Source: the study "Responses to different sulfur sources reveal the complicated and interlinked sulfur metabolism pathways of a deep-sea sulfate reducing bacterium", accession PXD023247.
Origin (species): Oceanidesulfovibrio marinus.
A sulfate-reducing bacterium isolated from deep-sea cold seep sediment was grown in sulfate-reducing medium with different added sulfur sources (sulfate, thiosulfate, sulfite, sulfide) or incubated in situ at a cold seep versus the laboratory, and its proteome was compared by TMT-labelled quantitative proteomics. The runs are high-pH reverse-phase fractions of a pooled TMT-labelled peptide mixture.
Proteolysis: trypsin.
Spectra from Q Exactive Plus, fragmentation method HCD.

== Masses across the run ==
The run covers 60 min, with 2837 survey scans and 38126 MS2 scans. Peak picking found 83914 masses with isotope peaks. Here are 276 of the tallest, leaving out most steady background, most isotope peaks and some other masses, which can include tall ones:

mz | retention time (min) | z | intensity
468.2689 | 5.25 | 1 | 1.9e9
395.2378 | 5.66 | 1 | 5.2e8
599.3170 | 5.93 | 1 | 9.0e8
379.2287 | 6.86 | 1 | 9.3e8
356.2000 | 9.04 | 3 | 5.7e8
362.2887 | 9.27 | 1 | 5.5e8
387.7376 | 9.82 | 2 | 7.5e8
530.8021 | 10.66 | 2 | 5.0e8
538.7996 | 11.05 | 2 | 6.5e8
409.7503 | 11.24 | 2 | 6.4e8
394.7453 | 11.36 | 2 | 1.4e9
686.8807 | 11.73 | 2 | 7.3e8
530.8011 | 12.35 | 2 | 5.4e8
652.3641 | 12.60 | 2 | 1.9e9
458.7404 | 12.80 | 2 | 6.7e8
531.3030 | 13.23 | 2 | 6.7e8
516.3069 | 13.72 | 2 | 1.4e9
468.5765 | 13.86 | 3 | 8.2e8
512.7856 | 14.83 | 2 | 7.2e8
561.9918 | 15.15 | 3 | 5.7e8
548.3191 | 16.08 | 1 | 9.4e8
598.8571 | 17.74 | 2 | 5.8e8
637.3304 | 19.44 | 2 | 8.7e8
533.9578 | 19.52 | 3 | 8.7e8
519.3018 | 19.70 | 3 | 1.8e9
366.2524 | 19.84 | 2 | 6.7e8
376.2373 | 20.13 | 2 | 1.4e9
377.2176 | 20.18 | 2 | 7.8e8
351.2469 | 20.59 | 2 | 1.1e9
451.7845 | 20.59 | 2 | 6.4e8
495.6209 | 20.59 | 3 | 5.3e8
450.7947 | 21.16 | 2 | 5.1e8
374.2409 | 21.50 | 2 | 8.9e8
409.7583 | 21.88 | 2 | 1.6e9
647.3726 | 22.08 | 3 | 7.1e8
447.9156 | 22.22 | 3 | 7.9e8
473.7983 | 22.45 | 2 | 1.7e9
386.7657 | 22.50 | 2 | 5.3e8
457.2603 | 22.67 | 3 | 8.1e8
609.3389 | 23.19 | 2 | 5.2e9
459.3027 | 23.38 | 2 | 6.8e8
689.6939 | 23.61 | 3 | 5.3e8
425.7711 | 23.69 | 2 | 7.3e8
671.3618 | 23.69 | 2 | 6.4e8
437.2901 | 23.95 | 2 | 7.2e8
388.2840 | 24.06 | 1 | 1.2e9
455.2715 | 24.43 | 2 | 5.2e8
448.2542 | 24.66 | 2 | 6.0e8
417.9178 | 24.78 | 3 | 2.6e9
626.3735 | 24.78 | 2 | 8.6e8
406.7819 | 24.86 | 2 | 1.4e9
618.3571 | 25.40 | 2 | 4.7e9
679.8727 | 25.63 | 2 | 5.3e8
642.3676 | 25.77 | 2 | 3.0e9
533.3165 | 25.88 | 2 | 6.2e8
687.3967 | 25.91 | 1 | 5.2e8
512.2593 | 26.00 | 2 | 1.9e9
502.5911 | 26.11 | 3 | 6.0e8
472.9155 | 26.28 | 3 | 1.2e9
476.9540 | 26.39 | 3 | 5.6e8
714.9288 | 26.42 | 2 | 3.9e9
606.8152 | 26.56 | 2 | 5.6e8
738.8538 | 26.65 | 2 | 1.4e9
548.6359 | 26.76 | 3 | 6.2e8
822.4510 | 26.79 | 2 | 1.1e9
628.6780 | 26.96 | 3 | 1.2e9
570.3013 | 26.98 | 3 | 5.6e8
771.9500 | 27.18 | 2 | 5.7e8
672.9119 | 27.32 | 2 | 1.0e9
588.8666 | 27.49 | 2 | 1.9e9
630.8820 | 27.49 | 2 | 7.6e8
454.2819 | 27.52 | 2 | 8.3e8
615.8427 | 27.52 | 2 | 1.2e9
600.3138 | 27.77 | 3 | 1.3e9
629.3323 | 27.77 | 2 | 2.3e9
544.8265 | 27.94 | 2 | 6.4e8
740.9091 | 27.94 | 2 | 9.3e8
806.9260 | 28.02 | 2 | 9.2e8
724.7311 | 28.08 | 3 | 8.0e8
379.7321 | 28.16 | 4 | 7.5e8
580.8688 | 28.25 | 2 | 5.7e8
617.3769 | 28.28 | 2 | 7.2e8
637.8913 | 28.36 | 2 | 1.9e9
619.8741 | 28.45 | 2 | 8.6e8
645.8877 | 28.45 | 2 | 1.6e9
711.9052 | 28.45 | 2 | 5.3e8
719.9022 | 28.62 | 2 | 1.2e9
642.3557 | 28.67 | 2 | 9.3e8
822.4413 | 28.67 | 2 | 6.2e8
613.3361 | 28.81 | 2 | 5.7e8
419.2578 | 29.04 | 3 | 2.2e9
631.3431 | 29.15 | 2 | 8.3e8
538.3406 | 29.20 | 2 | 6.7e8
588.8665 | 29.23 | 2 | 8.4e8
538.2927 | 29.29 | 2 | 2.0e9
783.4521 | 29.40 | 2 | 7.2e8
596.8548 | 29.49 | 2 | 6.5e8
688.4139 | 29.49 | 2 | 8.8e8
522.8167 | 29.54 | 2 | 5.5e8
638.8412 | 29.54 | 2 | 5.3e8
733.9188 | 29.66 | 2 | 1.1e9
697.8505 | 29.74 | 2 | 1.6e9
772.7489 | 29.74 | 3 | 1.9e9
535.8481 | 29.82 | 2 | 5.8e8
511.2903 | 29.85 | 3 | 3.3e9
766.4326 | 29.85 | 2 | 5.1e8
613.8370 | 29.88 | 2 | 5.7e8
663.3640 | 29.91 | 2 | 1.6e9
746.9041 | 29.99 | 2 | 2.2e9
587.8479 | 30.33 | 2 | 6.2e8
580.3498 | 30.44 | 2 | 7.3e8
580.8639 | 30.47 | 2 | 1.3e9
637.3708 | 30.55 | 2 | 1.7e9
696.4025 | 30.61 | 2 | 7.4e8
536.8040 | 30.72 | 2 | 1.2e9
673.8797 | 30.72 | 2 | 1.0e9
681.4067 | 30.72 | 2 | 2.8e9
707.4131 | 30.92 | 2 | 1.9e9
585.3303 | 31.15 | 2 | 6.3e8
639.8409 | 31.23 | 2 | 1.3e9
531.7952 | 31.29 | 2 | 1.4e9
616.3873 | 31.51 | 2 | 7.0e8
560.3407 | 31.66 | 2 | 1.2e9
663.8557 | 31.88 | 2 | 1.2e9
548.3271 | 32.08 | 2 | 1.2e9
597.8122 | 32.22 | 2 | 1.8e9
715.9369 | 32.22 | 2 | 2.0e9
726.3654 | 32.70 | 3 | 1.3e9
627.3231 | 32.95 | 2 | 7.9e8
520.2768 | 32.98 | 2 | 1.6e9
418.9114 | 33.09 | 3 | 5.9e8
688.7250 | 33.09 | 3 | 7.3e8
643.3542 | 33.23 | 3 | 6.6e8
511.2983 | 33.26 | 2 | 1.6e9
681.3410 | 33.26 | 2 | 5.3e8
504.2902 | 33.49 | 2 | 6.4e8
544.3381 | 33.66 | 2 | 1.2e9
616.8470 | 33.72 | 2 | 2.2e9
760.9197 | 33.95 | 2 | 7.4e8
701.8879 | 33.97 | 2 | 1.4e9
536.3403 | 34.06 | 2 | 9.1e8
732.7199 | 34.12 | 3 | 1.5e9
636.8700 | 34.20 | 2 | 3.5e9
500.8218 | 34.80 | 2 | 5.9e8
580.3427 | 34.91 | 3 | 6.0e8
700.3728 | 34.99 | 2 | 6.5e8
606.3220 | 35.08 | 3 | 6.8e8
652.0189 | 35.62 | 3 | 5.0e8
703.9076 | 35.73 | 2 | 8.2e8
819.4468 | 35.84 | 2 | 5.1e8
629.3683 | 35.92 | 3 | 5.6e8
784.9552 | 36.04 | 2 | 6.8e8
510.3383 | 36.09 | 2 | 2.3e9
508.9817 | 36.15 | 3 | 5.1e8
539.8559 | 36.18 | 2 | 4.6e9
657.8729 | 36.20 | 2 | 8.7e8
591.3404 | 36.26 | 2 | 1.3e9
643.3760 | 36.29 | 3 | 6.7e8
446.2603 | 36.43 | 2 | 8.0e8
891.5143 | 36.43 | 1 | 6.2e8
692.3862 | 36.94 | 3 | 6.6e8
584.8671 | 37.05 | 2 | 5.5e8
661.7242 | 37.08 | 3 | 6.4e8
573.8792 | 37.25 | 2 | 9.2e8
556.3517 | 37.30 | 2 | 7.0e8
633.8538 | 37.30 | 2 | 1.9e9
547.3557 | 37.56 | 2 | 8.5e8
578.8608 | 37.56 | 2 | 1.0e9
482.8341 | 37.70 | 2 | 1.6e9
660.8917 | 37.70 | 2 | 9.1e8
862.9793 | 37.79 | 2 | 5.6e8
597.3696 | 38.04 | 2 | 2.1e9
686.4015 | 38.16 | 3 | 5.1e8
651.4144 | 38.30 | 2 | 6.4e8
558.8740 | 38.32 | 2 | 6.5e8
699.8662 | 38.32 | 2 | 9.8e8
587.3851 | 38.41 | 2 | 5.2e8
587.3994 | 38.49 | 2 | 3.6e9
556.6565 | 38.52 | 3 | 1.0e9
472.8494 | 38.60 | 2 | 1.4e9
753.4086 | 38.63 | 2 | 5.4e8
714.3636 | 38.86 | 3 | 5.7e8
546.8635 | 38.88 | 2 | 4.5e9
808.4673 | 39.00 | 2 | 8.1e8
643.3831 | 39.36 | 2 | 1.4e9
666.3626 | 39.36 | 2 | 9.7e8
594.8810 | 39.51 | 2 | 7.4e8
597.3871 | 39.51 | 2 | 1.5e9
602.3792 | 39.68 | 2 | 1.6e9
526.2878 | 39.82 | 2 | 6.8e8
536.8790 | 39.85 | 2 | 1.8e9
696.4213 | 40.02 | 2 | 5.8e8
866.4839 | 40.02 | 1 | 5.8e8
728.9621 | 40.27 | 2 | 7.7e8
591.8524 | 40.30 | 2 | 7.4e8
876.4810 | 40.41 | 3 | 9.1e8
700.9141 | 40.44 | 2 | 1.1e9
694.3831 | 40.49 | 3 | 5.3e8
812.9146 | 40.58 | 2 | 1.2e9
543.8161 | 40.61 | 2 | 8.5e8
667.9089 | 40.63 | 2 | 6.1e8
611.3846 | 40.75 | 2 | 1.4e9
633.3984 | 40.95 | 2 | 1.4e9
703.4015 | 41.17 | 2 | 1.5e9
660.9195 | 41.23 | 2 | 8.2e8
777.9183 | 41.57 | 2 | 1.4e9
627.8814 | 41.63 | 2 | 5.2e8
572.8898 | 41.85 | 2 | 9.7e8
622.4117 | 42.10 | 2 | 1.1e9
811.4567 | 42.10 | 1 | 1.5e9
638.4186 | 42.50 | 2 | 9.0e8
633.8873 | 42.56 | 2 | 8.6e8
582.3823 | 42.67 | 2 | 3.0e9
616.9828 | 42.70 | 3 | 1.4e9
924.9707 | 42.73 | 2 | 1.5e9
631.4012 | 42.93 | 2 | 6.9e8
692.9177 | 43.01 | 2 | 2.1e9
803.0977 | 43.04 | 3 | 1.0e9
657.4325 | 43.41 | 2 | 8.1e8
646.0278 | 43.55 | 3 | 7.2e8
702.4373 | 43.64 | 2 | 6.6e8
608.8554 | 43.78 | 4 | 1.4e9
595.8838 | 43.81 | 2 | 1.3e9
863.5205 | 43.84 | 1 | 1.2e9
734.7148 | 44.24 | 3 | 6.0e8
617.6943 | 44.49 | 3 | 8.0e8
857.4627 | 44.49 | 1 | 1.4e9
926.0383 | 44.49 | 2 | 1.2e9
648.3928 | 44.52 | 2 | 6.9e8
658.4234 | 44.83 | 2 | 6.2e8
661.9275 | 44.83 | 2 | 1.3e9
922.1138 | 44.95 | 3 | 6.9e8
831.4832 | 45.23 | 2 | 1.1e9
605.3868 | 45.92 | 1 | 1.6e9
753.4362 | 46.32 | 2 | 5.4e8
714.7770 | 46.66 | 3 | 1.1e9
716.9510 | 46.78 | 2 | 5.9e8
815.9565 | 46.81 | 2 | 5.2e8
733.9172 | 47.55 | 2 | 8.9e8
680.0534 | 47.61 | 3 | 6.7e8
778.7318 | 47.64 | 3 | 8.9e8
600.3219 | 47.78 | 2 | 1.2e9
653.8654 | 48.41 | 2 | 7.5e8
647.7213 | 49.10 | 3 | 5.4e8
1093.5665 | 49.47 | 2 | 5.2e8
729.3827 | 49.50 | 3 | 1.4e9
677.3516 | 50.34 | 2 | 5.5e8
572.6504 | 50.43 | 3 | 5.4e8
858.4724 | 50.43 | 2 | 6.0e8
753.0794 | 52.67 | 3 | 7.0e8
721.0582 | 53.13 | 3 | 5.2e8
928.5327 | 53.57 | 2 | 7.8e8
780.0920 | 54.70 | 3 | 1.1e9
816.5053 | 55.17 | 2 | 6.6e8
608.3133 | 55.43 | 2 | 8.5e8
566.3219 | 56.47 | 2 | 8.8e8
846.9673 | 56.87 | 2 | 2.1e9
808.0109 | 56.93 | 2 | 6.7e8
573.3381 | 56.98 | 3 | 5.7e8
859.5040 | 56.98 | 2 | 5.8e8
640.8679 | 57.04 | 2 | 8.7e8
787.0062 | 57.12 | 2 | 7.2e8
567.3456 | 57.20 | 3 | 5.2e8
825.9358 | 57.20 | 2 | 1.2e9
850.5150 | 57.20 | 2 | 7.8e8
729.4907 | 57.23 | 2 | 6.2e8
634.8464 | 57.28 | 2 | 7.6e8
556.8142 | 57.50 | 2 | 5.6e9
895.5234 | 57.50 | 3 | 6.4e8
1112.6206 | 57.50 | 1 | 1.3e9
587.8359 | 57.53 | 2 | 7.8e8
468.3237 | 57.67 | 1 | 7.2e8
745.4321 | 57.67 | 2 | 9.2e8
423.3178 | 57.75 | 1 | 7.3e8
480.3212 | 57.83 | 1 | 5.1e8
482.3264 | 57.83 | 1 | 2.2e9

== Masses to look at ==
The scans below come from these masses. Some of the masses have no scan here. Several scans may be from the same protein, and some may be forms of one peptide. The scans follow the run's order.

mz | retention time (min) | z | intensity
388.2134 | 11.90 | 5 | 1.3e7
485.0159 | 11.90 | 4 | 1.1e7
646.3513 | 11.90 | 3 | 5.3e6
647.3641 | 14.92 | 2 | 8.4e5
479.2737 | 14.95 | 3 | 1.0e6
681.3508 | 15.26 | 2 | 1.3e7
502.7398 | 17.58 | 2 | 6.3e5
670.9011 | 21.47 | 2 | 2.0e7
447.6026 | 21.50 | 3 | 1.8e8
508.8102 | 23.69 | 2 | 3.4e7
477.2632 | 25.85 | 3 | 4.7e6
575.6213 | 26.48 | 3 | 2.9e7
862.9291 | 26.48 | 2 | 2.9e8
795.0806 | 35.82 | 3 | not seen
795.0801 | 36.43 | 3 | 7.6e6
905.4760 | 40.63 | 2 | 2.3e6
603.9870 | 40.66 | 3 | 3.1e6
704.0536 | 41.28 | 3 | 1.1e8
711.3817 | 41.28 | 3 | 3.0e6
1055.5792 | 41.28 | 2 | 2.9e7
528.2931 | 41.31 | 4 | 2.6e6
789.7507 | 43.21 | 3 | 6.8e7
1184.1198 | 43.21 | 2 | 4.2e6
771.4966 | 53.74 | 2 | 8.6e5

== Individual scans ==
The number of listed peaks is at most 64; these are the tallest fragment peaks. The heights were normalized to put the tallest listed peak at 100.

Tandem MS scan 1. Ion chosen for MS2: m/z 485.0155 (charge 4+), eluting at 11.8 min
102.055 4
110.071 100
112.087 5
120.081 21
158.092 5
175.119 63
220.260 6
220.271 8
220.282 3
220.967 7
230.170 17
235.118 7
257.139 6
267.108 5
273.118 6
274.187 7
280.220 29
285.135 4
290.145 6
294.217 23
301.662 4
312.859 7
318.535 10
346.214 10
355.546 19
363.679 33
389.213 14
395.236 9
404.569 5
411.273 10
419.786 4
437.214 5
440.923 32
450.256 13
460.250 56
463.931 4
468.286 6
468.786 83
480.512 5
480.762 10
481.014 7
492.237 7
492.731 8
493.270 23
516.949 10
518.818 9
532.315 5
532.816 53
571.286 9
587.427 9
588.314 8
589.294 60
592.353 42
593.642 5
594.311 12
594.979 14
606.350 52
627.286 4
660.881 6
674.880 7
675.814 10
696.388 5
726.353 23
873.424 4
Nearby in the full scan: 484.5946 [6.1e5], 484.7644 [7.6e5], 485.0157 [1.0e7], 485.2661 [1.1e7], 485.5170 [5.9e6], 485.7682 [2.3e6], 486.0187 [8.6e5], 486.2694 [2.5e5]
Matched peaks: y1 at 175.119, y2 at 290.145, y3 at 389.213, y4 at 460.250, y5 at 589.294, y6 at 726.353, y6(2+) at 363.679, y7 at 873.424, y7(2+) at 437.214, y10(2+) at 627.286, y11(2+) at 675.814, b1 at 587.427, b1(2+) at 294.217, b3(2+) at 411.273, b4(2+) at 468.786, b4(3+) at 312.859, b5(2+) at 532.816, b5(3+) at 355.546, b6(2+) at 606.350, b6(3+) at 404.569, b7(2+) at 674.880, b7(3+) at 450.256, b8(3+) at 493.270, b9(3+) at 516.949, b11(3+) at 588.314, y1-17 at 158.092, y2-17 at 273.118, y5-18 at 571.286, y8-18(2+) at 492.237, y8-17(2+) at 492.731, p-18(4+) at 480.512, p-17(4+) at 480.762, int. PH at 235.118, int. FH-28 at 257.139, int. HE at 267.108, int. FH at 285.135, immonium E at 102.055, immonium H at 110.071, immonium R-17 at 112.087, immonium F at 120.081, whole tag at 230.170, p-17(4+) iso1 at 481.014
Peptide call: [TMT6plex]-K[TMT6plex]PHDQFHEAVDR
Probability: 99%

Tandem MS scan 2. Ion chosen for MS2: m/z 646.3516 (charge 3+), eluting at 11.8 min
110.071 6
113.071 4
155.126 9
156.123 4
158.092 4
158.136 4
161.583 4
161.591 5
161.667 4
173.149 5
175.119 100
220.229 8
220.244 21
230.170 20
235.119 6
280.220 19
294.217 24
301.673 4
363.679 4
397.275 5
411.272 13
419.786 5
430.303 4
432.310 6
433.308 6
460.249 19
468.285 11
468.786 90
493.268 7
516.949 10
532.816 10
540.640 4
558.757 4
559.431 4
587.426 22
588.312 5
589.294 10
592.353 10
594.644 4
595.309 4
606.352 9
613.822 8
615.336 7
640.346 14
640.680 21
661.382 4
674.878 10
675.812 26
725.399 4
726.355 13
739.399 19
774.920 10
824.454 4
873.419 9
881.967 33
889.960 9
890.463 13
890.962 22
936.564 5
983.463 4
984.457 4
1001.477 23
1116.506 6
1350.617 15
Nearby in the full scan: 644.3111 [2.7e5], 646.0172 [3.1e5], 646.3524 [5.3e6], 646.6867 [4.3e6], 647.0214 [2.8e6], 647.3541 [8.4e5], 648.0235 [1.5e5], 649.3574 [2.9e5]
The same neutral mass as scan 1, in a different charge state and at about the same time. Recurring here: that scan's b7(2+), y1, y4, y5, y6, y6(2+), y7 and y11(2+).
Matched peaks: y1 at 175.119, y4 at 460.249, y5 at 589.294, y6 at 726.355, y6(2+) at 363.679, y7 at 873.419, y8 at 1001.477, y9 at 1116.506, y9(2+) at 558.757, y11 at 1350.617, y11(2+) at 675.812, b1 at 587.426, b1(2+) at 294.217, b3(2+) at 411.272, b4 at 936.564, b4(2+) at 468.786, b5(2+) at 532.816, b6(2+) at 606.352, b7(2+) at 674.878, b8(2+) at 739.399, b9(2+) at 774.920, b10(2+) at 824.454, b11(2+) at 881.967, y1-17 at 158.092, y8-18 at 983.463, y8-17 at 984.457, a1 at 559.431, p-18(3+) at 640.346, p-17(3+) at 640.680, int. PH at 235.119, immonium H at 110.071, whole tag at 230.170
Peptide call: [TMT6plex]-K[TMT6plex]PHDQFHEAVDR
Probability: 99%

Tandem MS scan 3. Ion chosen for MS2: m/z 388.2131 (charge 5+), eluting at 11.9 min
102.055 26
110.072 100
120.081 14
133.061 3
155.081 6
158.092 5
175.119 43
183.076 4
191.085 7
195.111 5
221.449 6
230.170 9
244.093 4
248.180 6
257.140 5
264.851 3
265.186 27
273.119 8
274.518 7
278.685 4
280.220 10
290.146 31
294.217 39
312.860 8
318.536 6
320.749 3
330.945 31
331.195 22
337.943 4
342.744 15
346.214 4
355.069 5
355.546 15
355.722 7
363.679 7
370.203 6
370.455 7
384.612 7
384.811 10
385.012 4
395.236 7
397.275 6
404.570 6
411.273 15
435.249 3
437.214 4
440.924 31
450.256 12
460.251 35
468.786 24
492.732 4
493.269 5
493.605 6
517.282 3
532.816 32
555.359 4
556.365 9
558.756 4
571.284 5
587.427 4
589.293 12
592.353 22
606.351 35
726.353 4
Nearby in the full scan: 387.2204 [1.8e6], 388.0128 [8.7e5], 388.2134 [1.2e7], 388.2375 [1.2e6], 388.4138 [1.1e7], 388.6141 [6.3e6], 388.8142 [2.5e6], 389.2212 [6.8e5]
Same neutral mass as scan 1, in a different charge state and at about the same time. Recurring here: that scan's b8(3+), y1, y2, y4, y5, y6, y6(2+) and y7(2+).
Matched peaks: y1 at 175.119, y2 at 290.146, y3(2+) at 195.111, y4 at 460.251, y5 at 589.293, y6 at 726.353, y6(2+) at 363.679, y7(2+) at 437.214, y9(2+) at 558.756, b1 at 587.427, b1(2+) at 294.217, b2(2+) at 342.744, b3(2+) at 411.273, b3(3+) at 274.518, b4(2+) at 468.786, b4(3+) at 312.860, b5(2+) at 532.816, b5(3+) at 355.546, b6(2+) at 606.351, b6(3+) at 404.570, b7(3+) at 450.256, b8(3+) at 493.269, y1-17 at 158.092, y2-17 at 273.119, y5-18 at 571.284, y8-17(2+) at 492.732, p-18(5+) at 384.612, p-17(5+) at 384.811, int. DQ at 244.093, immonium E at 102.055, immonium H at 110.072, immonium F at 120.081, whole tag at 230.170, p-17(5+) iso1 at 385.012, b8(3+) iso1 at 493.605
Peptide call: [TMT6plex]-K[TMT6plex]PHDQFHEAVDR
Probability: 99%

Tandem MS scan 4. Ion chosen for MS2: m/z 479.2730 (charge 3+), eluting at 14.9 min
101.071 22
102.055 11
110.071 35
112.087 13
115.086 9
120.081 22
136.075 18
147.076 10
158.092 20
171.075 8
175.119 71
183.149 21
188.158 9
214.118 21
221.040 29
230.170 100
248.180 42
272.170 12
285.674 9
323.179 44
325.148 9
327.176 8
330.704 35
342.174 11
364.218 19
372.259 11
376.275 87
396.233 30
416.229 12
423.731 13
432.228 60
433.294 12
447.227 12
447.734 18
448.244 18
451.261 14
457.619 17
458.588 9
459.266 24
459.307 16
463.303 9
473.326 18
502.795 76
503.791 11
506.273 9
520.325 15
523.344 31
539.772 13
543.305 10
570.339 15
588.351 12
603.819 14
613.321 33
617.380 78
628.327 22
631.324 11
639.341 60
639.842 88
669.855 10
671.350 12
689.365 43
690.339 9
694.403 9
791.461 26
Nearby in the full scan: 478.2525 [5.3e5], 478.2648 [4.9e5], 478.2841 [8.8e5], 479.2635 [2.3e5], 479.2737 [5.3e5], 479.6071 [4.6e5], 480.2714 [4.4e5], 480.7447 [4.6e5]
Matched peaks: y1 at 376.275, y2 at 523.344, y5 at 694.403, y6 at 791.461, y6(2+) at 396.233, y8(2+) at 502.795, b2 at 432.228, b4(2+) at 323.179, b4-17 at 628.327, immonium R-17 at 112.087, immonium F at 120.081, whole tag at 230.170
Peptide call: [TMT6plex]-SDGRPGGGFK[TMT6plex]
Probability: 98%

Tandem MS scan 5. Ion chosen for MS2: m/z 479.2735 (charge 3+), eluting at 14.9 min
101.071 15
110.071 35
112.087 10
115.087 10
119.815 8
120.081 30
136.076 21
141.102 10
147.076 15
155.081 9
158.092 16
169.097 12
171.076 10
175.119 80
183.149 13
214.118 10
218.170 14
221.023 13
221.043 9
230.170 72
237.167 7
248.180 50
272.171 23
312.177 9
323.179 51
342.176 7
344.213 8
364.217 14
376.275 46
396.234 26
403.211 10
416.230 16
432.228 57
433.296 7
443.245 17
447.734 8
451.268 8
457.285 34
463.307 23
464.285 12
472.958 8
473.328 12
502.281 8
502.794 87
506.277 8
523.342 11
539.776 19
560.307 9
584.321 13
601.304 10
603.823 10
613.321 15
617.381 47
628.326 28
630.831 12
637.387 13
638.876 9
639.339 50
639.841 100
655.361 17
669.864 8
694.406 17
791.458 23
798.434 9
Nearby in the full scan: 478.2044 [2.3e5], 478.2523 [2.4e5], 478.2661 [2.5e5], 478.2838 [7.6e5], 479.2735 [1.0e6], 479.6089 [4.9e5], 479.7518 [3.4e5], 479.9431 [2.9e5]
The same precursor as scan 4 and at about the same time. Recurring here: scan 4's b2, b4(2+), y1, y2, y5, y6, y6(2+) and y8(2+).
Matched peaks: y1 at 376.275, y2 at 523.342, y4 at 637.387, y5 at 694.406, y6 at 791.458, y6(2+) at 396.234, y8(2+) at 502.794, y9(2+) at 560.307, b2 at 432.228, b4(2+) at 323.179, b4-17 at 628.326, immonium R-17 at 112.087, immonium F at 120.081, whole tag at 230.170
Peptide call: [TMT6plex]-SDGRPGGGFK[TMT6plex]
Probability: 99%

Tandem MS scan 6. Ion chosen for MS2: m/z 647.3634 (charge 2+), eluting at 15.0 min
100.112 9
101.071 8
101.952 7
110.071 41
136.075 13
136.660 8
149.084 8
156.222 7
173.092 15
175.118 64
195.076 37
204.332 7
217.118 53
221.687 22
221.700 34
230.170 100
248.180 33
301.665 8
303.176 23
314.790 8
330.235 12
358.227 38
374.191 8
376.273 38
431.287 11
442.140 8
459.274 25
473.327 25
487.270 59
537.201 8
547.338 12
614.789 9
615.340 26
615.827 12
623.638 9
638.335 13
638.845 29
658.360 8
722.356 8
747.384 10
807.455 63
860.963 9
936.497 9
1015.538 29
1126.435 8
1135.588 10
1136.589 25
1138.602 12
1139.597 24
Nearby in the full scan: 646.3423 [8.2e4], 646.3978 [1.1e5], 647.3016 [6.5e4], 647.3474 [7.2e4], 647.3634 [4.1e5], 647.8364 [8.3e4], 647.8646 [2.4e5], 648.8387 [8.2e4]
Matched peaks: y1 at 376.273, y3 at 547.338, y5 at 807.455, y6 at 936.497, b1 at 358.227, b2 at 487.270, b4 at 747.384, a1 at 330.235, a2 at 459.274, p-17(2+) at 638.845, immonium Q at 101.071, immonium Y at 136.075, whole tag at 230.170
Peptide call: [TMT6plex]-QEPYGNK[TMT6plex]
Probability: 50%

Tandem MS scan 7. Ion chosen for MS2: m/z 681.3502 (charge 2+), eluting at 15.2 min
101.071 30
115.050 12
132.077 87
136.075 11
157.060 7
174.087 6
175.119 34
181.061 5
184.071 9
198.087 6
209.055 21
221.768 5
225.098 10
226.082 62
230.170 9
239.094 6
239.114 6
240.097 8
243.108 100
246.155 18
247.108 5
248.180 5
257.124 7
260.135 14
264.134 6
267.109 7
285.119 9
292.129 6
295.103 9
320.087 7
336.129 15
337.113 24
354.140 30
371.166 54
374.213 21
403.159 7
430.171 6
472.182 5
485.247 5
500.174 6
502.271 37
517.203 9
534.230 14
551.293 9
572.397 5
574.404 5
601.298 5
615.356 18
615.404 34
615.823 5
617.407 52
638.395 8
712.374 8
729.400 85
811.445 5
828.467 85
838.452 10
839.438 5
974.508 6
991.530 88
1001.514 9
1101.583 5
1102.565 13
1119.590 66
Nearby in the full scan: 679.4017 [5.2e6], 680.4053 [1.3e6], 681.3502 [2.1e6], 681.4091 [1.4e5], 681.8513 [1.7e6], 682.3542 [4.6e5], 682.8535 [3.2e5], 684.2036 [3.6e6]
Matched peaks: y1 at 175.119, y2 at 246.155, y3 at 374.213, y4 at 502.271, y5 at 615.356, y6 at 729.400, y7 at 828.467, y8 at 991.530, y9 at 1119.590, b2 at 243.108, b3 at 371.166, b4 at 534.230, y4-17 at 485.247, y6-17 at 712.374, y7-17 at 811.445, y8-17 at 974.508, y9-17 at 1102.565, b2-18 at 225.098, b2-17 at 226.082, b3-17 at 354.140, b4-17 at 517.203, int. QQ at 257.124, int. QY-28 at 264.134, int. QY at 292.129, immonium Q at 101.071, immonium Y at 136.075
Peptide call: NQQYVNLQQAR
Probability: 99%

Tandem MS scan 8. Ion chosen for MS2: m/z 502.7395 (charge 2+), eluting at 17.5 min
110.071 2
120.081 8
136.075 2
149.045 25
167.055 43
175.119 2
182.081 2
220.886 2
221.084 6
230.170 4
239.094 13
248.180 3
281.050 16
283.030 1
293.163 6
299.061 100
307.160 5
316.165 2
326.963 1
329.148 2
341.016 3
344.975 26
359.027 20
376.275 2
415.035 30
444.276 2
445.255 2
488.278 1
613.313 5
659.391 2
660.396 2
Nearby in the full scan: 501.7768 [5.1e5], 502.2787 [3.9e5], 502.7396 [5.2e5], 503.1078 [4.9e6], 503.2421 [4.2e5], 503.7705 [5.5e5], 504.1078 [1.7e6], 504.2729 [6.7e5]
Matched peaks: -
Peptide call: not identified

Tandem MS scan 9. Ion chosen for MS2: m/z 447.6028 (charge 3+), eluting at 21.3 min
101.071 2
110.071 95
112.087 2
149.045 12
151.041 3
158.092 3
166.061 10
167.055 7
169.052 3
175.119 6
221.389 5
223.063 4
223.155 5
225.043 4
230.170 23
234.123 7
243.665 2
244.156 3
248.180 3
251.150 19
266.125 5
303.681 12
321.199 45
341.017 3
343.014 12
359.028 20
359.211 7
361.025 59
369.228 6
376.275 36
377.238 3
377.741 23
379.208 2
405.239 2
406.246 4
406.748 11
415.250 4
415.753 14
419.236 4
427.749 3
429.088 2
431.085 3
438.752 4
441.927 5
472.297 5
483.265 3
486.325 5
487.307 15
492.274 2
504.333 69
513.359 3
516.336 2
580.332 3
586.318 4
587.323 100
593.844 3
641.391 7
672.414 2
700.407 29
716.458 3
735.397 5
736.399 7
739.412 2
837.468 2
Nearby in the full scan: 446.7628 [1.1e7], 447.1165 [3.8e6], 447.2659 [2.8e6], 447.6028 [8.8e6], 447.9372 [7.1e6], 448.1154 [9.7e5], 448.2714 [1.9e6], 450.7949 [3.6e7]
Matched peaks: y1 at 376.275, y2 at 504.333, y3 at 641.391, y3(2+) at 321.199, y4(2+) at 377.741, b1 at 359.211, b2 at 472.297, b3 at 587.323, b4 at 700.407, b5 at 837.468, b5(2+) at 419.236, b6(2+) at 483.265, y2-18 at 486.325, y2-17 at 487.307, y2-17(2+) at 244.156, y4-17(2+) at 369.228, a4 at 672.414, p-17(3+) at 441.927, int. IH-28 at 223.155, int. IH at 251.150, int. HQ at 266.125, int. IHQ at 379.208, immonium Q at 101.071, immonium H at 110.071, whole tag at 230.170
Peptide call: [TMT6plex]-ELDIHQK[TMT6plex]
Probability: 99%

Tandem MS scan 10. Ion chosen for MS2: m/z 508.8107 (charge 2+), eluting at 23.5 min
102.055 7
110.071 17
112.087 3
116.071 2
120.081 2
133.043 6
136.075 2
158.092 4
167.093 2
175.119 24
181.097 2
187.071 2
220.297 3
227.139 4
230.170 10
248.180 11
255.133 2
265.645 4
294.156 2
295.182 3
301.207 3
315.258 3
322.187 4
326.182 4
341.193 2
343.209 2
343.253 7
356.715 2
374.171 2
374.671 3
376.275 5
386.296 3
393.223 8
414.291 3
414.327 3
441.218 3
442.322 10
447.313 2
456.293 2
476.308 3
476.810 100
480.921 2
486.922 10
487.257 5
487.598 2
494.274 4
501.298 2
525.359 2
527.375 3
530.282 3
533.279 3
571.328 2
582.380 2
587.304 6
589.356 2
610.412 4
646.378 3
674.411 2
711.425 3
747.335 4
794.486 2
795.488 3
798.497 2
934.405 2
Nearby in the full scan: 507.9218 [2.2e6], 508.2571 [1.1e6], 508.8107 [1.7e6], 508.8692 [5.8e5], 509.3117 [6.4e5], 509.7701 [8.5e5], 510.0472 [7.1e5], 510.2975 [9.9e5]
Matched peaks: y1 at 175.119, y3 at 343.209, b1 at 301.207, b2 at 414.291, b3 at 527.375, b4 at 674.411, y1-17 at 158.092, y3-17 at 326.182, b4-64 at 610.412, a2 at 386.296, p-64(2+) at 476.810, immonium R-17 at 112.087, whole tag at 230.170
Peptide call: [TMT6plex]-AILM[Oxidation]PAR
Probability: 45%
Another precursor seems to contribute: [TMT6plex]-IVM[Oxidation]GEC[Carbamidomethyl]GHAFR (3+, m/z 507.92): y2 at 322.187, y3 at 393.223, b2 at 442.322, y4 at 530.282, y5 at 587.304, b3 at 589.356, b4 at 646.378, y6 at 747.335

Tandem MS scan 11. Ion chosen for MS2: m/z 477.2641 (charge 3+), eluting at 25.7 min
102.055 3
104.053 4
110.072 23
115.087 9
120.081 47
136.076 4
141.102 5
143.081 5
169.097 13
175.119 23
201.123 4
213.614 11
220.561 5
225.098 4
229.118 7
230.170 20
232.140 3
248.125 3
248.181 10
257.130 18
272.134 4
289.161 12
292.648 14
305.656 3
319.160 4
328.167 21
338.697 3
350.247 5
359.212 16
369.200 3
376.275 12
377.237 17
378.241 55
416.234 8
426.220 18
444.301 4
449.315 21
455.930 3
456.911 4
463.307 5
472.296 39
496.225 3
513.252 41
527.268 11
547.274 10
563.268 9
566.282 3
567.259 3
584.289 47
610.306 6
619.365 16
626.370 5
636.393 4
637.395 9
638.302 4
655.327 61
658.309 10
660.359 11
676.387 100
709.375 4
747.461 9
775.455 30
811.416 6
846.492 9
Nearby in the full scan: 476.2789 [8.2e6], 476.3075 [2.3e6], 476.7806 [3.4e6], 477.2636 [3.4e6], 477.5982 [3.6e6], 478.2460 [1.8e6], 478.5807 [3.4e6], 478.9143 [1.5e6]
Matched peaks: y1 at 175.119, y2 at 289.161, y3 at 426.220, y3(2+) at 213.614, y4 at 513.252, y4(2+) at 257.130, y5 at 584.289, y5(2+) at 292.648, y6 at 655.327, y6(2+) at 328.167, y8 at 811.416, b1 at 359.212, b2 at 472.296, b3 at 619.365, b4 at 676.387, b5 at 775.455, b6 at 846.492, y2-17 at 272.134, y4-17 at 496.225, y4-18(2+) at 248.125, y5-18 at 566.282, y5-17 at 567.259, y6-17 at 638.302, y6-18(2+) at 319.160, a2 at 444.301, a5 at 747.461, int. AA-28 at 115.087, int. AA at 143.081, int. SH at 225.098, immonium E at 102.055, immonium H at 110.072, immonium F at 120.081, whole tag at 230.170
Peptide call: [TMT6plex]-ELFGVAASHNR
Probability: 99%
Another precursor seems to contribute: [TMT6plex]-ADMIVM[Oxidation]GTHGR (3+, m/z 478.24): y2 at 232.140, y3 at 369.200, b2 at 416.234, y5 at 527.268, b3 at 547.274, b4 at 660.359

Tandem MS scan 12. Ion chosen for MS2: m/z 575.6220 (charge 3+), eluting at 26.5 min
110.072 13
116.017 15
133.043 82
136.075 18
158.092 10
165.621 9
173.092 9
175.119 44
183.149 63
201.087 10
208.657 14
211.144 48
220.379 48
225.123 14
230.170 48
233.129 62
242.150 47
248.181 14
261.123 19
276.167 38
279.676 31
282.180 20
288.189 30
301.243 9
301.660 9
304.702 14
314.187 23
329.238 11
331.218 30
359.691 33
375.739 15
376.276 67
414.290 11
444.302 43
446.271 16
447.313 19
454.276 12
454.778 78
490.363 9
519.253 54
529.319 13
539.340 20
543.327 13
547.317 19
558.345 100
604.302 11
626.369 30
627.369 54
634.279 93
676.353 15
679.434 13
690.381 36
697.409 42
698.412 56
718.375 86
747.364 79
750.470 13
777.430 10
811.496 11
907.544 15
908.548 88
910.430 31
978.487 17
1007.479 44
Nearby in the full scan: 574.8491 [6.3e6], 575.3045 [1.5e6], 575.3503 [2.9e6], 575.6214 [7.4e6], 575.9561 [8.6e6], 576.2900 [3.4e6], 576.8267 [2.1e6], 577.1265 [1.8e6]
Matched peaks: y1 at 175.119, y2 at 276.167, y4 at 519.253, y5 at 634.279, y6 at 747.364, y7 at 910.430, y8 at 1007.479, b1 at 331.218, b2 at 444.302, b3 at 558.345, b4 at 718.375, b6 at 978.487, y1-17 at 158.092, a4 at 690.381, immonium C(cam) at 133.043, immonium Y at 136.075, whole tag at 230.170
Peptide call: [TMT6plex]-TLNC[Carbamidomethyl]PYIDNETR
Probability: 99%

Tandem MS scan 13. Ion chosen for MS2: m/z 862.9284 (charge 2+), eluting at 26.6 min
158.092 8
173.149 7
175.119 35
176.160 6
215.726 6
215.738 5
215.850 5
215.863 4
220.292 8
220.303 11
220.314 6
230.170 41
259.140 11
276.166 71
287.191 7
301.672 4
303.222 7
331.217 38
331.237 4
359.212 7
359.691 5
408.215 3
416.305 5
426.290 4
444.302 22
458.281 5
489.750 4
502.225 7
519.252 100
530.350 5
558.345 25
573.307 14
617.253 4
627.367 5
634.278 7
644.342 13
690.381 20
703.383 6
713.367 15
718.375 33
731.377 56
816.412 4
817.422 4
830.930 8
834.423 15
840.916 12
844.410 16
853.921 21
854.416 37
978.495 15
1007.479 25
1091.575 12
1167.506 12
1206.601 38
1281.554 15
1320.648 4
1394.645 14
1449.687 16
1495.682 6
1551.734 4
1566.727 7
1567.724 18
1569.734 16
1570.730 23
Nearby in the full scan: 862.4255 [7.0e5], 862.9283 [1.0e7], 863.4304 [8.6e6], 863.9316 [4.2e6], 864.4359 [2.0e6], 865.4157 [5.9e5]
Same neutral mass as scan 12, in a different charge state and at about the same time. The peaks in common include that scan's b3, b4, b6, y1, y2, y4, y5 and y8.
Matched peaks: y1 at 175.119, y2 at 276.166, y4 at 519.252, y5 at 634.278, y8 at 1007.479, y9 at 1167.506, y10 at 1281.554, y11 at 1394.645, b1 at 331.217, b2 at 444.302, b3 at 558.345, b4 at 718.375, b6 at 978.495, b7 at 1091.575, b8 at 1206.601, b9 at 1320.648, b10 at 1449.687, y1-17 at 158.092, y2-17 at 259.140, y4-17 at 502.225, y5-17 at 617.253, b2-18 at 426.290, a1 at 303.222, a2 at 416.305, a3 at 530.350, a4 at 690.381, p-18(2+) at 853.921, p-17(2+) at 854.416, whole tag at 230.170
Peptide call: [TMT6plex]-TLNC[Carbamidomethyl]PYIDNETR
Probability: 99%

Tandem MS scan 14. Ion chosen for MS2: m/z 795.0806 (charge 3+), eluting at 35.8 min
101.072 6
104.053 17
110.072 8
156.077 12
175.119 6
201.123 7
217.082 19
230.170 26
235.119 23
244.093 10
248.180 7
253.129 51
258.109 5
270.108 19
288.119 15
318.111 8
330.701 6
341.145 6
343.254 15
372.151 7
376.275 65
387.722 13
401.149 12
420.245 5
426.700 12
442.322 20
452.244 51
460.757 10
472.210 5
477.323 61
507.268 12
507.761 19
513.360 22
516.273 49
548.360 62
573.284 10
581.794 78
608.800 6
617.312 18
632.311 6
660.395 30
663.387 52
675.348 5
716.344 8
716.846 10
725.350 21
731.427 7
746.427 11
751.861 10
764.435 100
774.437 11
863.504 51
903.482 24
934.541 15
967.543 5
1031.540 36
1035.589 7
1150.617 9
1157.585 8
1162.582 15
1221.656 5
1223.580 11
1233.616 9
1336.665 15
Matched peaks: y1 at 376.275, y2 at 477.323, y3 at 548.360, y4 at 663.387, y5 at 764.435, y6 at 863.504, y7 at 934.541, y8 at 1035.589, y9 at 1150.617, y10 at 1221.656, b1 at 343.254, b2 at 442.322, b3 at 513.360, b4 at 660.395, b5 at 774.437, b6 at 903.482, b7 at 1031.540, b8 at 1162.582, b9 at 1233.616, y5-18 at 746.427, b7-64 at 967.543, int. VT at 201.123, int. DT at 217.082, int. NE at 244.093, int. EQ at 258.109, int. ADT-18 at 270.108, int. ADT at 288.119, int. MAD at 318.111, int. NEQ at 372.151, immonium Q at 101.072, immonium M at 104.053, whole tag at 230.170
Peptide call: [TMT6plex]-IVAM[Oxidation]NEQMADTAVTDATK[TMT6plex]
Probability: 99%

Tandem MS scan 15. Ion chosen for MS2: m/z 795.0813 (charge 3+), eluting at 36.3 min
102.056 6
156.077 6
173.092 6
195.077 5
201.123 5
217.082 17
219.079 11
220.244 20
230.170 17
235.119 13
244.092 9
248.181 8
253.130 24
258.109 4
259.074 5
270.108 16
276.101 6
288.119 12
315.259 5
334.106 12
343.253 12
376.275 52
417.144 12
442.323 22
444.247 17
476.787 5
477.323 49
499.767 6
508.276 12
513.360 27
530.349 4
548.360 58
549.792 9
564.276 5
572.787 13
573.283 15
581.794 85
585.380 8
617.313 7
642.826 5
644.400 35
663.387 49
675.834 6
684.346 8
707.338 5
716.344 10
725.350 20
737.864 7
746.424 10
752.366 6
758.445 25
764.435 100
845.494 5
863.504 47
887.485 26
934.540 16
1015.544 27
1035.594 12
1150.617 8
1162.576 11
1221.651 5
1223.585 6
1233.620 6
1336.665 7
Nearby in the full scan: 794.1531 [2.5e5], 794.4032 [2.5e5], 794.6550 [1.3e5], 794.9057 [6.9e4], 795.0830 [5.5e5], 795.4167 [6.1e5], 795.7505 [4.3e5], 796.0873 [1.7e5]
The same precursor as scan 14. A modification may sit on another residue here, which would move the fragments between the two sites. The peaks in common include that scan's y3, y4, y5, y6, y7, y8, y9 and y10.
Matched peaks: y1 at 376.275, y2 at 477.323, y3 at 548.360, y4 at 663.387, y5 at 764.435, y6 at 863.504, y7 at 934.540, y8 at 1035.594, y9 at 1150.617, y10 at 1221.651, b1 at 343.253, b2 at 442.323, b3 at 513.360, b4 at 644.400, b5 at 758.445, b6 at 887.485, b7 at 1015.544, b8 at 1162.576, b9 at 1233.620, y3-18 at 530.349, y5-18 at 746.424, y6-18 at 845.494, a1 at 315.259, int. TA at 173.092, int. VT at 201.123, int. DT at 217.082, int. M[Oxidation]A at 219.079, int. NE at 244.092, int. EQ at 258.109, int. ADT-18 at 270.108, int. QM[Oxidation] at 276.101, int. ADT at 288.119, int. M[Oxidation]AD at 334.106, immonium E at 102.056, whole tag at 230.170
Peptide call: [TMT6plex]-IVAMNEQM[Oxidation]ADTAVTDATK[TMT6plex]
Probability: 99%

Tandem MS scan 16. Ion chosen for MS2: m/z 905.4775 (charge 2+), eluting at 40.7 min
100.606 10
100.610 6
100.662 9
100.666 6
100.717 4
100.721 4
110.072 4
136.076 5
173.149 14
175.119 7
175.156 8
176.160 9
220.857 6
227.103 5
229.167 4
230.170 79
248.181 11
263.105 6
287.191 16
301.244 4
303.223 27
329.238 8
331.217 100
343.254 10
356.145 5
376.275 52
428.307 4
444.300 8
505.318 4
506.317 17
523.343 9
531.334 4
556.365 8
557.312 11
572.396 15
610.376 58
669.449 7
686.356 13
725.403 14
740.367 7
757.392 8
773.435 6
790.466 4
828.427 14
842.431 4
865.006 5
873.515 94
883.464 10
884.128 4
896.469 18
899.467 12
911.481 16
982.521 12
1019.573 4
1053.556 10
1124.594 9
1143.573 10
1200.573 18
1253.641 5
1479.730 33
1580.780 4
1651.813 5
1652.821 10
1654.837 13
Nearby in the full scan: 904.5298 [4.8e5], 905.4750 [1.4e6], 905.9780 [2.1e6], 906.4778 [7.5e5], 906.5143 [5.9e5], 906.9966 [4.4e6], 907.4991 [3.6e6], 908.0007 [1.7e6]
Matched peaks: y1 at 376.275, y2 at 523.343, y3 at 610.376, y4 at 725.403, y5 at 911.481, y6 at 982.521, y7 at 1053.556, y8 at 1124.594, y9 at 1253.641, y11 at 1479.730, y11(2+) at 740.367, b1 at 331.217, b3 at 557.312, b4 at 686.356, b5 at 757.392, b6 at 828.427, b7 at 899.467, b9 at 1200.573, y2-17 at 506.317, a1 at 303.223, p-18(2+) at 896.469, int. PE at 227.103, int. PEE at 356.145, whole tag at 230.170
Peptide call: [TMT6plex]-TPEEAAAWN[Deamidated]SFK[TMT6plex]
Probability: 99%

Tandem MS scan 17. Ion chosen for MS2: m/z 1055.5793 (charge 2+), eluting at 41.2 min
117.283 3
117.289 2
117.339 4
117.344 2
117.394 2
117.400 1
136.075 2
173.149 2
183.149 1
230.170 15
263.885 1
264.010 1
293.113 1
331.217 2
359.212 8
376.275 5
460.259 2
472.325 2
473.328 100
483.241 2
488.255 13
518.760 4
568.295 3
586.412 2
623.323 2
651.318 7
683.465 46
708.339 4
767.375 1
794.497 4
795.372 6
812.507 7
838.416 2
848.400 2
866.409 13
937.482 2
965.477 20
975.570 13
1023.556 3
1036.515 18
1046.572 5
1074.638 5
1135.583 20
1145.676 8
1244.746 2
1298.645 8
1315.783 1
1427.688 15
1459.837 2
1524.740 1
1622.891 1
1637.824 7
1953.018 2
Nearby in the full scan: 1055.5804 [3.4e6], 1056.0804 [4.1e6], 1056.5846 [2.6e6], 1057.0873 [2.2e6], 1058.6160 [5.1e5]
Matched peaks: y1 at 376.275, y2 at 473.328, y3 at 586.412, y4 at 683.465, y5 at 812.507, y6 at 975.570, y7 at 1074.638, y8 at 1145.676, y9 at 1244.746, y10 at 1315.783, y12 at 1459.837, y13 at 1622.891, b1 at 359.212, b2 at 488.255, b3 at 651.318, b4 at 708.339, b5 at 795.372, b6 at 866.409, b7 at 965.477, b8 at 1036.515, b9 at 1135.583, b10 at 1298.645, b11 at 1427.688, b12 at 1524.740, b13 at 1637.824, y5-18 at 794.497, b6-18 at 848.400, a1 at 331.217, a2 at 460.259, a3 at 623.323, a5 at 767.375, a6 at 838.416, a7 at 937.482, p-18(2+) at 1046.572, int. EY at 293.113, immonium Y at 136.075, whole tag at 230.170
Peptide call: [TMT6plex]-EEYGSAVAVYEPLPK[TMT6plex]
Probability: 99%

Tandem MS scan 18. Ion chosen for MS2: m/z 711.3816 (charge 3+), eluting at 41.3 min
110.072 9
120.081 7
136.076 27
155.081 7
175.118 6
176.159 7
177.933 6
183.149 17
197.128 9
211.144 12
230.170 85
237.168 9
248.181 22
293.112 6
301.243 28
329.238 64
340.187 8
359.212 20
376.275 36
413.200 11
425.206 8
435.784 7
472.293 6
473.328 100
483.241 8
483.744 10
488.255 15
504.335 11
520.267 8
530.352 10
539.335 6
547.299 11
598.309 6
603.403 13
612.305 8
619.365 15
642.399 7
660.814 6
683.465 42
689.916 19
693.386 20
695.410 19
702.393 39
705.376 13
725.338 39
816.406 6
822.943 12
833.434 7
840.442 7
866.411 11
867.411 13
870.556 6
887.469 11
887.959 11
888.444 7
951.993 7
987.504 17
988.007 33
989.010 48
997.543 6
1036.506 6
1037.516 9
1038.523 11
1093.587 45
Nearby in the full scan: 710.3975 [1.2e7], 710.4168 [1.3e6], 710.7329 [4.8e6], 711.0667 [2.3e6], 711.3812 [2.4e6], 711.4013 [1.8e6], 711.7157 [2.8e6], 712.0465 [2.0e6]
Compared with scan 17, this peptide measures about 21.98 Da heavier. The peaks in common include scan 17's b1, b2, b6, b8, y1, y2 and y4. Shifted by that mass: scan 17's y6 to 997.543.
Matched peaks: y1 at 376.275, y2 at 473.328, y2(2+) at 237.168, y4 at 683.465, y6 at 997.543, y13(2+) at 822.943, y14(2+) at 887.469, b1 at 359.212, b2 at 488.255, b6 at 866.411, b8 at 1036.506, p-18(3+) at 705.376, immonium Y at 136.076, whole tag at 230.170
Peptide call: [TMT6plex]-EEYGSAVAVYEPLPK[TMT6plex], carrying a sodium ion in place of a proton (+21.982 Da) at an undetermined site
Probability: 90%

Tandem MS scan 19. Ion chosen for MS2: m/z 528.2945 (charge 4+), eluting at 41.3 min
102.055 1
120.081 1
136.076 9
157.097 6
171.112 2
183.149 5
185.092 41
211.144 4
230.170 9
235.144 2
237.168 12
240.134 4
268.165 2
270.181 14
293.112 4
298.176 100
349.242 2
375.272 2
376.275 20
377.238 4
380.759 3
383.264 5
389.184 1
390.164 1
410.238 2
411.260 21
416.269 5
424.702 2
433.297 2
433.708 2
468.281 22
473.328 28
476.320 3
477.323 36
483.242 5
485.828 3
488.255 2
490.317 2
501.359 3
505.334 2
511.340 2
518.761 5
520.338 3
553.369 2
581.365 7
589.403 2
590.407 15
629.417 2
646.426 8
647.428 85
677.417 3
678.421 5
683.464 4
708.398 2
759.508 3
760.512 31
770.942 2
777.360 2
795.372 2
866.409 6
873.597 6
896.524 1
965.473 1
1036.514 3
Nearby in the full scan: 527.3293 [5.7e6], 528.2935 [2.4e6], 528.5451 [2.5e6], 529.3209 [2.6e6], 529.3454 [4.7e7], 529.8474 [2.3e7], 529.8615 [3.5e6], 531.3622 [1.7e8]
Same neutral mass as scan 17, in a different charge state and at about the same time. Recurring here: that scan's b2, b5, b6, b7, b8, y1, y2 and y4.
Matched peaks: y1 at 376.275, y2 at 473.328, y2(2+) at 237.168, y4 at 683.464, b2 at 488.255, b5 at 795.372, b6 at 866.409, b7 at 965.473, b8 at 1036.514, b5-18 at 777.360, immonium E at 102.055, immonium Y at 136.076, whole tag at 230.170
Peptide call: [TMT6plex]-EEYGSAVAVYEPLPK[TMT6plex]
Probability: 90%

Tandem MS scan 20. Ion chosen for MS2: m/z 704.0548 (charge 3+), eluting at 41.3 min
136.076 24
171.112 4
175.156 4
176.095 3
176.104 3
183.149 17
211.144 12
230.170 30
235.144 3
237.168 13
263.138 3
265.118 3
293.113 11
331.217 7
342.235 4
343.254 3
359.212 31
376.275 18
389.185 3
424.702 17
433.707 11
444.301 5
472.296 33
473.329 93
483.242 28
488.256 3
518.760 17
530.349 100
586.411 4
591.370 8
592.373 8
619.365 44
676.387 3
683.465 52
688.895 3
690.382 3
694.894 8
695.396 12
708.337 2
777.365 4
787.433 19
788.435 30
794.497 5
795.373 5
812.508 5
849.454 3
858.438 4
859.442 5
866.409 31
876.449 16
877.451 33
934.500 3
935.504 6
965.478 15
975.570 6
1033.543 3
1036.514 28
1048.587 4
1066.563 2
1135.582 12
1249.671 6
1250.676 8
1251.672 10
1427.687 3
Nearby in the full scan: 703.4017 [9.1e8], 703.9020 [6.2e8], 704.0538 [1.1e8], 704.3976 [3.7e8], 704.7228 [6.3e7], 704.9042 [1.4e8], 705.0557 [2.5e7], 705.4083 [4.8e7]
The same neutral mass as scan 17, at another charge and at about the same time. Shared peaks include scan 17's b9, b11, y1, y2, y3, y4, y5 and y6.
Matched peaks: y1 at 376.275, y2 at 473.329, y2(2+) at 237.168, y3 at 586.411, y4 at 683.465, y4(2+) at 342.235, y5 at 812.508, y6 at 975.570, b1 at 359.212, b2 at 488.256, b4 at 708.337, b5 at 795.373, b6 at 866.409, b7 at 965.478, b8 at 1036.514, b9 at 1135.582, b11 at 1427.687, y5-18 at 794.497, b5-18 at 777.365, a1 at 331.217, immonium Y at 136.076, whole tag at 230.170
Peptide call: [TMT6plex]-EEYGSAVAVYEPLPK[TMT6plex]
Probability: 99%

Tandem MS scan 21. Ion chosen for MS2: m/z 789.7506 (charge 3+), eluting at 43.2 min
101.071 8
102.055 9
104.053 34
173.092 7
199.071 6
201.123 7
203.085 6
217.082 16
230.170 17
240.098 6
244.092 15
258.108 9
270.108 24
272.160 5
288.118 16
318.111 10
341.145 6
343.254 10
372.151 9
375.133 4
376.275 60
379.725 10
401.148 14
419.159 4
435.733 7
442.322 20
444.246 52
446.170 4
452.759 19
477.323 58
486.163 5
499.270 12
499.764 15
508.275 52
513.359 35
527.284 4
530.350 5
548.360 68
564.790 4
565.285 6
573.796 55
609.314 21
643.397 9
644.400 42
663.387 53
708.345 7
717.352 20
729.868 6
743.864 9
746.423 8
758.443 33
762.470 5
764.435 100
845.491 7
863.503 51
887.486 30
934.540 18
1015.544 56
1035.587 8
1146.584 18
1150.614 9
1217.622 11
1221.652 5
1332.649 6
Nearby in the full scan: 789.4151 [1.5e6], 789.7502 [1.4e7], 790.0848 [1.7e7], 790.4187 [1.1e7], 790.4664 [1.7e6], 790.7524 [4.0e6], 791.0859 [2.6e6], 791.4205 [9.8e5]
Against scan 14, this peptide measures about 15.99 Da lighter. Shared peaks include that scan's y3, y4, y5, y6, y7, y8, y9 and y10. Shifted by that mass: that scan's b4 to 644.400, b5 to 758.443, b6 to 887.486, b7 to 1015.544, b8 to 1146.584.
Matched peaks: y1 at 376.275, y2 at 477.323, y3 at 548.360, y4 at 663.387, y5 at 764.435, y6 at 863.503, y7 at 934.540, y8 at 1035.587, y9 at 1150.614, y10 at 1221.652, b1 at 343.254, b2 at 442.322, b3 at 513.359, b4 at 644.400, b5 at 758.443, b6 at 887.486, b7 at 1015.544, b8 at 1146.584, b9 at 1217.622, b10 at 1332.649, y3-18 at 530.350, y5-18 at 746.423, y6-18 at 845.491, int. TA at 173.092, int. DT-18 at 199.071, int. VT at 201.123, int. AM at 203.085, int. DT at 217.082, int. EQ-18 at 240.098, int. NE at 244.092, int. EQ at 258.108, int. ADT-18 at 270.108, int. TAV at 272.160, int. ADT at 288.118, int. MAD at 318.111, int. NEQ at 372.151, int. MNE at 375.133, int. MADT at 419.159, int. AMNE at 446.170, immonium Q at 101.071, immonium E at 102.055, immonium M at 104.053, whole tag at 230.170
Peptide call: [TMT6plex]-IVAMNEQMADTAVTDATK[TMT6plex]
Probability: 99%

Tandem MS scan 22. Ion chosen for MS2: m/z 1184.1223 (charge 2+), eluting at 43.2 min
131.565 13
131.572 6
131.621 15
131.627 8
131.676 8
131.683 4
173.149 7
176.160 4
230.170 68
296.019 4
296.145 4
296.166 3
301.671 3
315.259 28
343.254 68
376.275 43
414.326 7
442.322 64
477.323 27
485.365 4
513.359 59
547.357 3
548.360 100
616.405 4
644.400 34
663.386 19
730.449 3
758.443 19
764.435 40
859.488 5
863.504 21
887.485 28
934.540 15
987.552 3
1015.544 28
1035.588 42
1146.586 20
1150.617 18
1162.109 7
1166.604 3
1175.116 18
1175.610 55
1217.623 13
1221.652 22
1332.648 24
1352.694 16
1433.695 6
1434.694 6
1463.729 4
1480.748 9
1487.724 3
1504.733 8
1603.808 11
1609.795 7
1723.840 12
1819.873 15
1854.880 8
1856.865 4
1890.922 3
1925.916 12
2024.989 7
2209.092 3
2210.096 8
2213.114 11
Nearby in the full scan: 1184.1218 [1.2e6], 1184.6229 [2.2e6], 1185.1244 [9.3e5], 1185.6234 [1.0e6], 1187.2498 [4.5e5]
Same neutral mass as scan 21, at another charge and at about the same time. Recurring here: scan 21's y3, y4, y5, y6, y7, y8, y9 and y10.
Matched peaks: y1 at 376.275, y2 at 477.323, y3 at 548.360, y4 at 663.386, y5 at 764.435, y6 at 863.504, y7 at 934.540, y8 at 1035.588, y9 at 1150.617, y10 at 1221.652, y11 at 1352.694, y12 at 1480.748, y13 at 1609.795, y14 at 1723.840, y15 at 1854.880, y16 at 1925.916, y17 at 2024.989, b1 at 343.254, b2 at 442.322, b3 at 513.359, b4 at 644.400, b5 at 758.443, b6 at 887.485, b7 at 1015.544, b8 at 1146.586, b9 at 1217.623, b10 at 1332.648, b11 at 1433.695, b12 at 1504.733, b13 at 1603.808, b15 at 1819.873, b16 at 1890.922, y12-17 at 1463.729, a1 at 315.259, a2 at 414.326, a3 at 485.365, a4 at 616.405, a5 at 730.449, a6 at 859.488, a7 at 987.552, p-18(2+) at 1175.116, p-17(2+) at 1175.610, whole tag at 230.170, b11 iso1 at 1434.694
Peptide call: [TMT6plex]-IVAMNEQMADTAVTDATK[TMT6plex]
Probability: 99%

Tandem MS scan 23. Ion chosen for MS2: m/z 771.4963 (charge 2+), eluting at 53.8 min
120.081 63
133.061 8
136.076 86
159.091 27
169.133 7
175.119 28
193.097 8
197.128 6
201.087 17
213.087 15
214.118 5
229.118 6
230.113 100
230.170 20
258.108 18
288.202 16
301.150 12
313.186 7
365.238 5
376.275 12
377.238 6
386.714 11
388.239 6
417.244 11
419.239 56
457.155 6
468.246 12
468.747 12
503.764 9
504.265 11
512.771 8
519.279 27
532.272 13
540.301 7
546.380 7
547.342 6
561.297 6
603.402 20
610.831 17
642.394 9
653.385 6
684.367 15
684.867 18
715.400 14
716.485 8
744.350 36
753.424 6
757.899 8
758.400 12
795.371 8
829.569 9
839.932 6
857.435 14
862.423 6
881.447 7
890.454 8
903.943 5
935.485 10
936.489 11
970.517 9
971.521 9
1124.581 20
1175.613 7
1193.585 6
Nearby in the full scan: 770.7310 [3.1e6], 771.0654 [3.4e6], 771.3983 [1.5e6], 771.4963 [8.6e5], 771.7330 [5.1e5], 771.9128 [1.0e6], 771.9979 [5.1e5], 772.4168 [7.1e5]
Matched peaks: y1 at 376.275, y3 at 546.380, y4 at 603.402, y5 at 716.485, y6 at 829.569, b3 at 214.118, b4 at 313.186, whole tag at 230.170
Peptide call: GGVVVSTILLGGLK[TMT6plex]
Probability: 90%

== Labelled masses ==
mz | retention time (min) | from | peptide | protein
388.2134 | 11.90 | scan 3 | [TMT6plex]-K[TMT6plex]PHDQFHEAVDR | HAMP domain-containing protein (A0ABX6NFI5)
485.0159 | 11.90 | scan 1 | [TMT6plex]-K[TMT6plex]PHDQFHEAVDR | HAMP domain-containing protein (A0ABX6NFI5)
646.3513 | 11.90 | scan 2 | [TMT6plex]-K[TMT6plex]PHDQFHEAVDR | HAMP domain-containing protein (A0ABX6NFI5)
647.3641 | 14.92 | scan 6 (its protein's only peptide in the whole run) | [TMT6plex]-QEPYGNK[TMT6plex] (uncertain) | Uncharacterized protein (A0ABX6NIW6), if the peptide is right (rests on one peptide)
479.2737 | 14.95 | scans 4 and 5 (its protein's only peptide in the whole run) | [TMT6plex]-SDGRPGGGFK[TMT6plex] | MFS transporter (A0ABX6NGU1) (rests on one peptide)
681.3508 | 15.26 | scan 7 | NQQYVNLQQAR | HAMP domain-containing protein (A0ABX6NFI5)
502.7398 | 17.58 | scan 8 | unknown | -
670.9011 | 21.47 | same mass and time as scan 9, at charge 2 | [TMT6plex]-ELDIHQK[TMT6plex] | HAMP domain-containing protein (A0ABX6NFI5)
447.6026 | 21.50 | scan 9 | [TMT6plex]-ELDIHQK[TMT6plex] | HAMP domain-containing protein (A0ABX6NFI5)
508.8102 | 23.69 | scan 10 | [TMT6plex]-AILM[Oxidation]PAR (only a guess) | Indolepyruvate ferredoxin oxidoreductase (A0A6P1ZF46), if the peptide is right
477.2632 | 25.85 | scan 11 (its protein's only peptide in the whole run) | [TMT6plex]-ELFGVAASHNR | HAD family hydrolase (A0ABX6NI64) (rests on one peptide)
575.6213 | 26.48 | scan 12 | [TMT6plex]-TLNC[Carbamidomethyl]PYIDNETR | HAMP domain-containing protein (A0ABX6NFI5)
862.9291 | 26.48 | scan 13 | [TMT6plex]-TLNC[Carbamidomethyl]PYIDNETR | HAMP domain-containing protein (A0ABX6NFI5)
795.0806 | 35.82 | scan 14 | [TMT6plex]-IVAM[Oxidation]NEQMADTAVTDATK[TMT6plex] | HAMP domain-containing protein (A0ABX6NFI5)
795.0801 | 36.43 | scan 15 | [TMT6plex]-IVAMNEQM[Oxidation]ADTAVTDATK[TMT6plex] | HAMP domain-containing protein (A0ABX6NFI5)
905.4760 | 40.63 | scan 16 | [TMT6plex]-TPEEAAAWN[Deamidated]SFK[TMT6plex] | HAMP domain-containing protein (A0ABX6NFI5)
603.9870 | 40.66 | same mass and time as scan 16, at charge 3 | [TMT6plex]-TPEEAAAWN[Deamidated]SFK[TMT6plex] | HAMP domain-containing protein (A0ABX6NFI5)
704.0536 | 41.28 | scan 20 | [TMT6plex]-EEYGSAVAVYEPLPK[TMT6plex] | HAMP domain-containing protein (A0ABX6NFI5)
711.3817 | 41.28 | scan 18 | [TMT6plex]-EEYGSAVAVYEPLPK[TMT6plex] plus a sodium ion in place of a proton (+21.982 Da), site not determined | HAMP domain-containing protein (A0ABX6NFI5)
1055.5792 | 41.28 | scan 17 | [TMT6plex]-EEYGSAVAVYEPLPK[TMT6plex] | HAMP domain-containing protein (A0ABX6NFI5)
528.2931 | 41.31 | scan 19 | [TMT6plex]-EEYGSAVAVYEPLPK[TMT6plex] | HAMP domain-containing protein (A0ABX6NFI5)
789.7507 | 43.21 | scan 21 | [TMT6plex]-IVAMNEQMADTAVTDATK[TMT6plex] | HAMP domain-containing protein (A0ABX6NFI5)
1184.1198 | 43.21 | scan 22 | [TMT6plex]-IVAMNEQMADTAVTDATK[TMT6plex] | HAMP domain-containing protein (A0ABX6NFI5)
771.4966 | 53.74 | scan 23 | GGVVVSTILLGGLK[TMT6plex] | Indolepyruvate ferredoxin oxidoreductase (A0A6P1ZF46)

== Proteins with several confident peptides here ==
- Scans 1, 2, 3, 7, 9, 12, 13, 14, 15, 16, 17, 18, 19, 20, 21 and 22: 7 peptides of HAMP domain-containing protein (E8L03_10470, A0ABX6NFI5). These scans cover residues 69-118, 211-222, 293-310 and 363-369 of its 685 residues.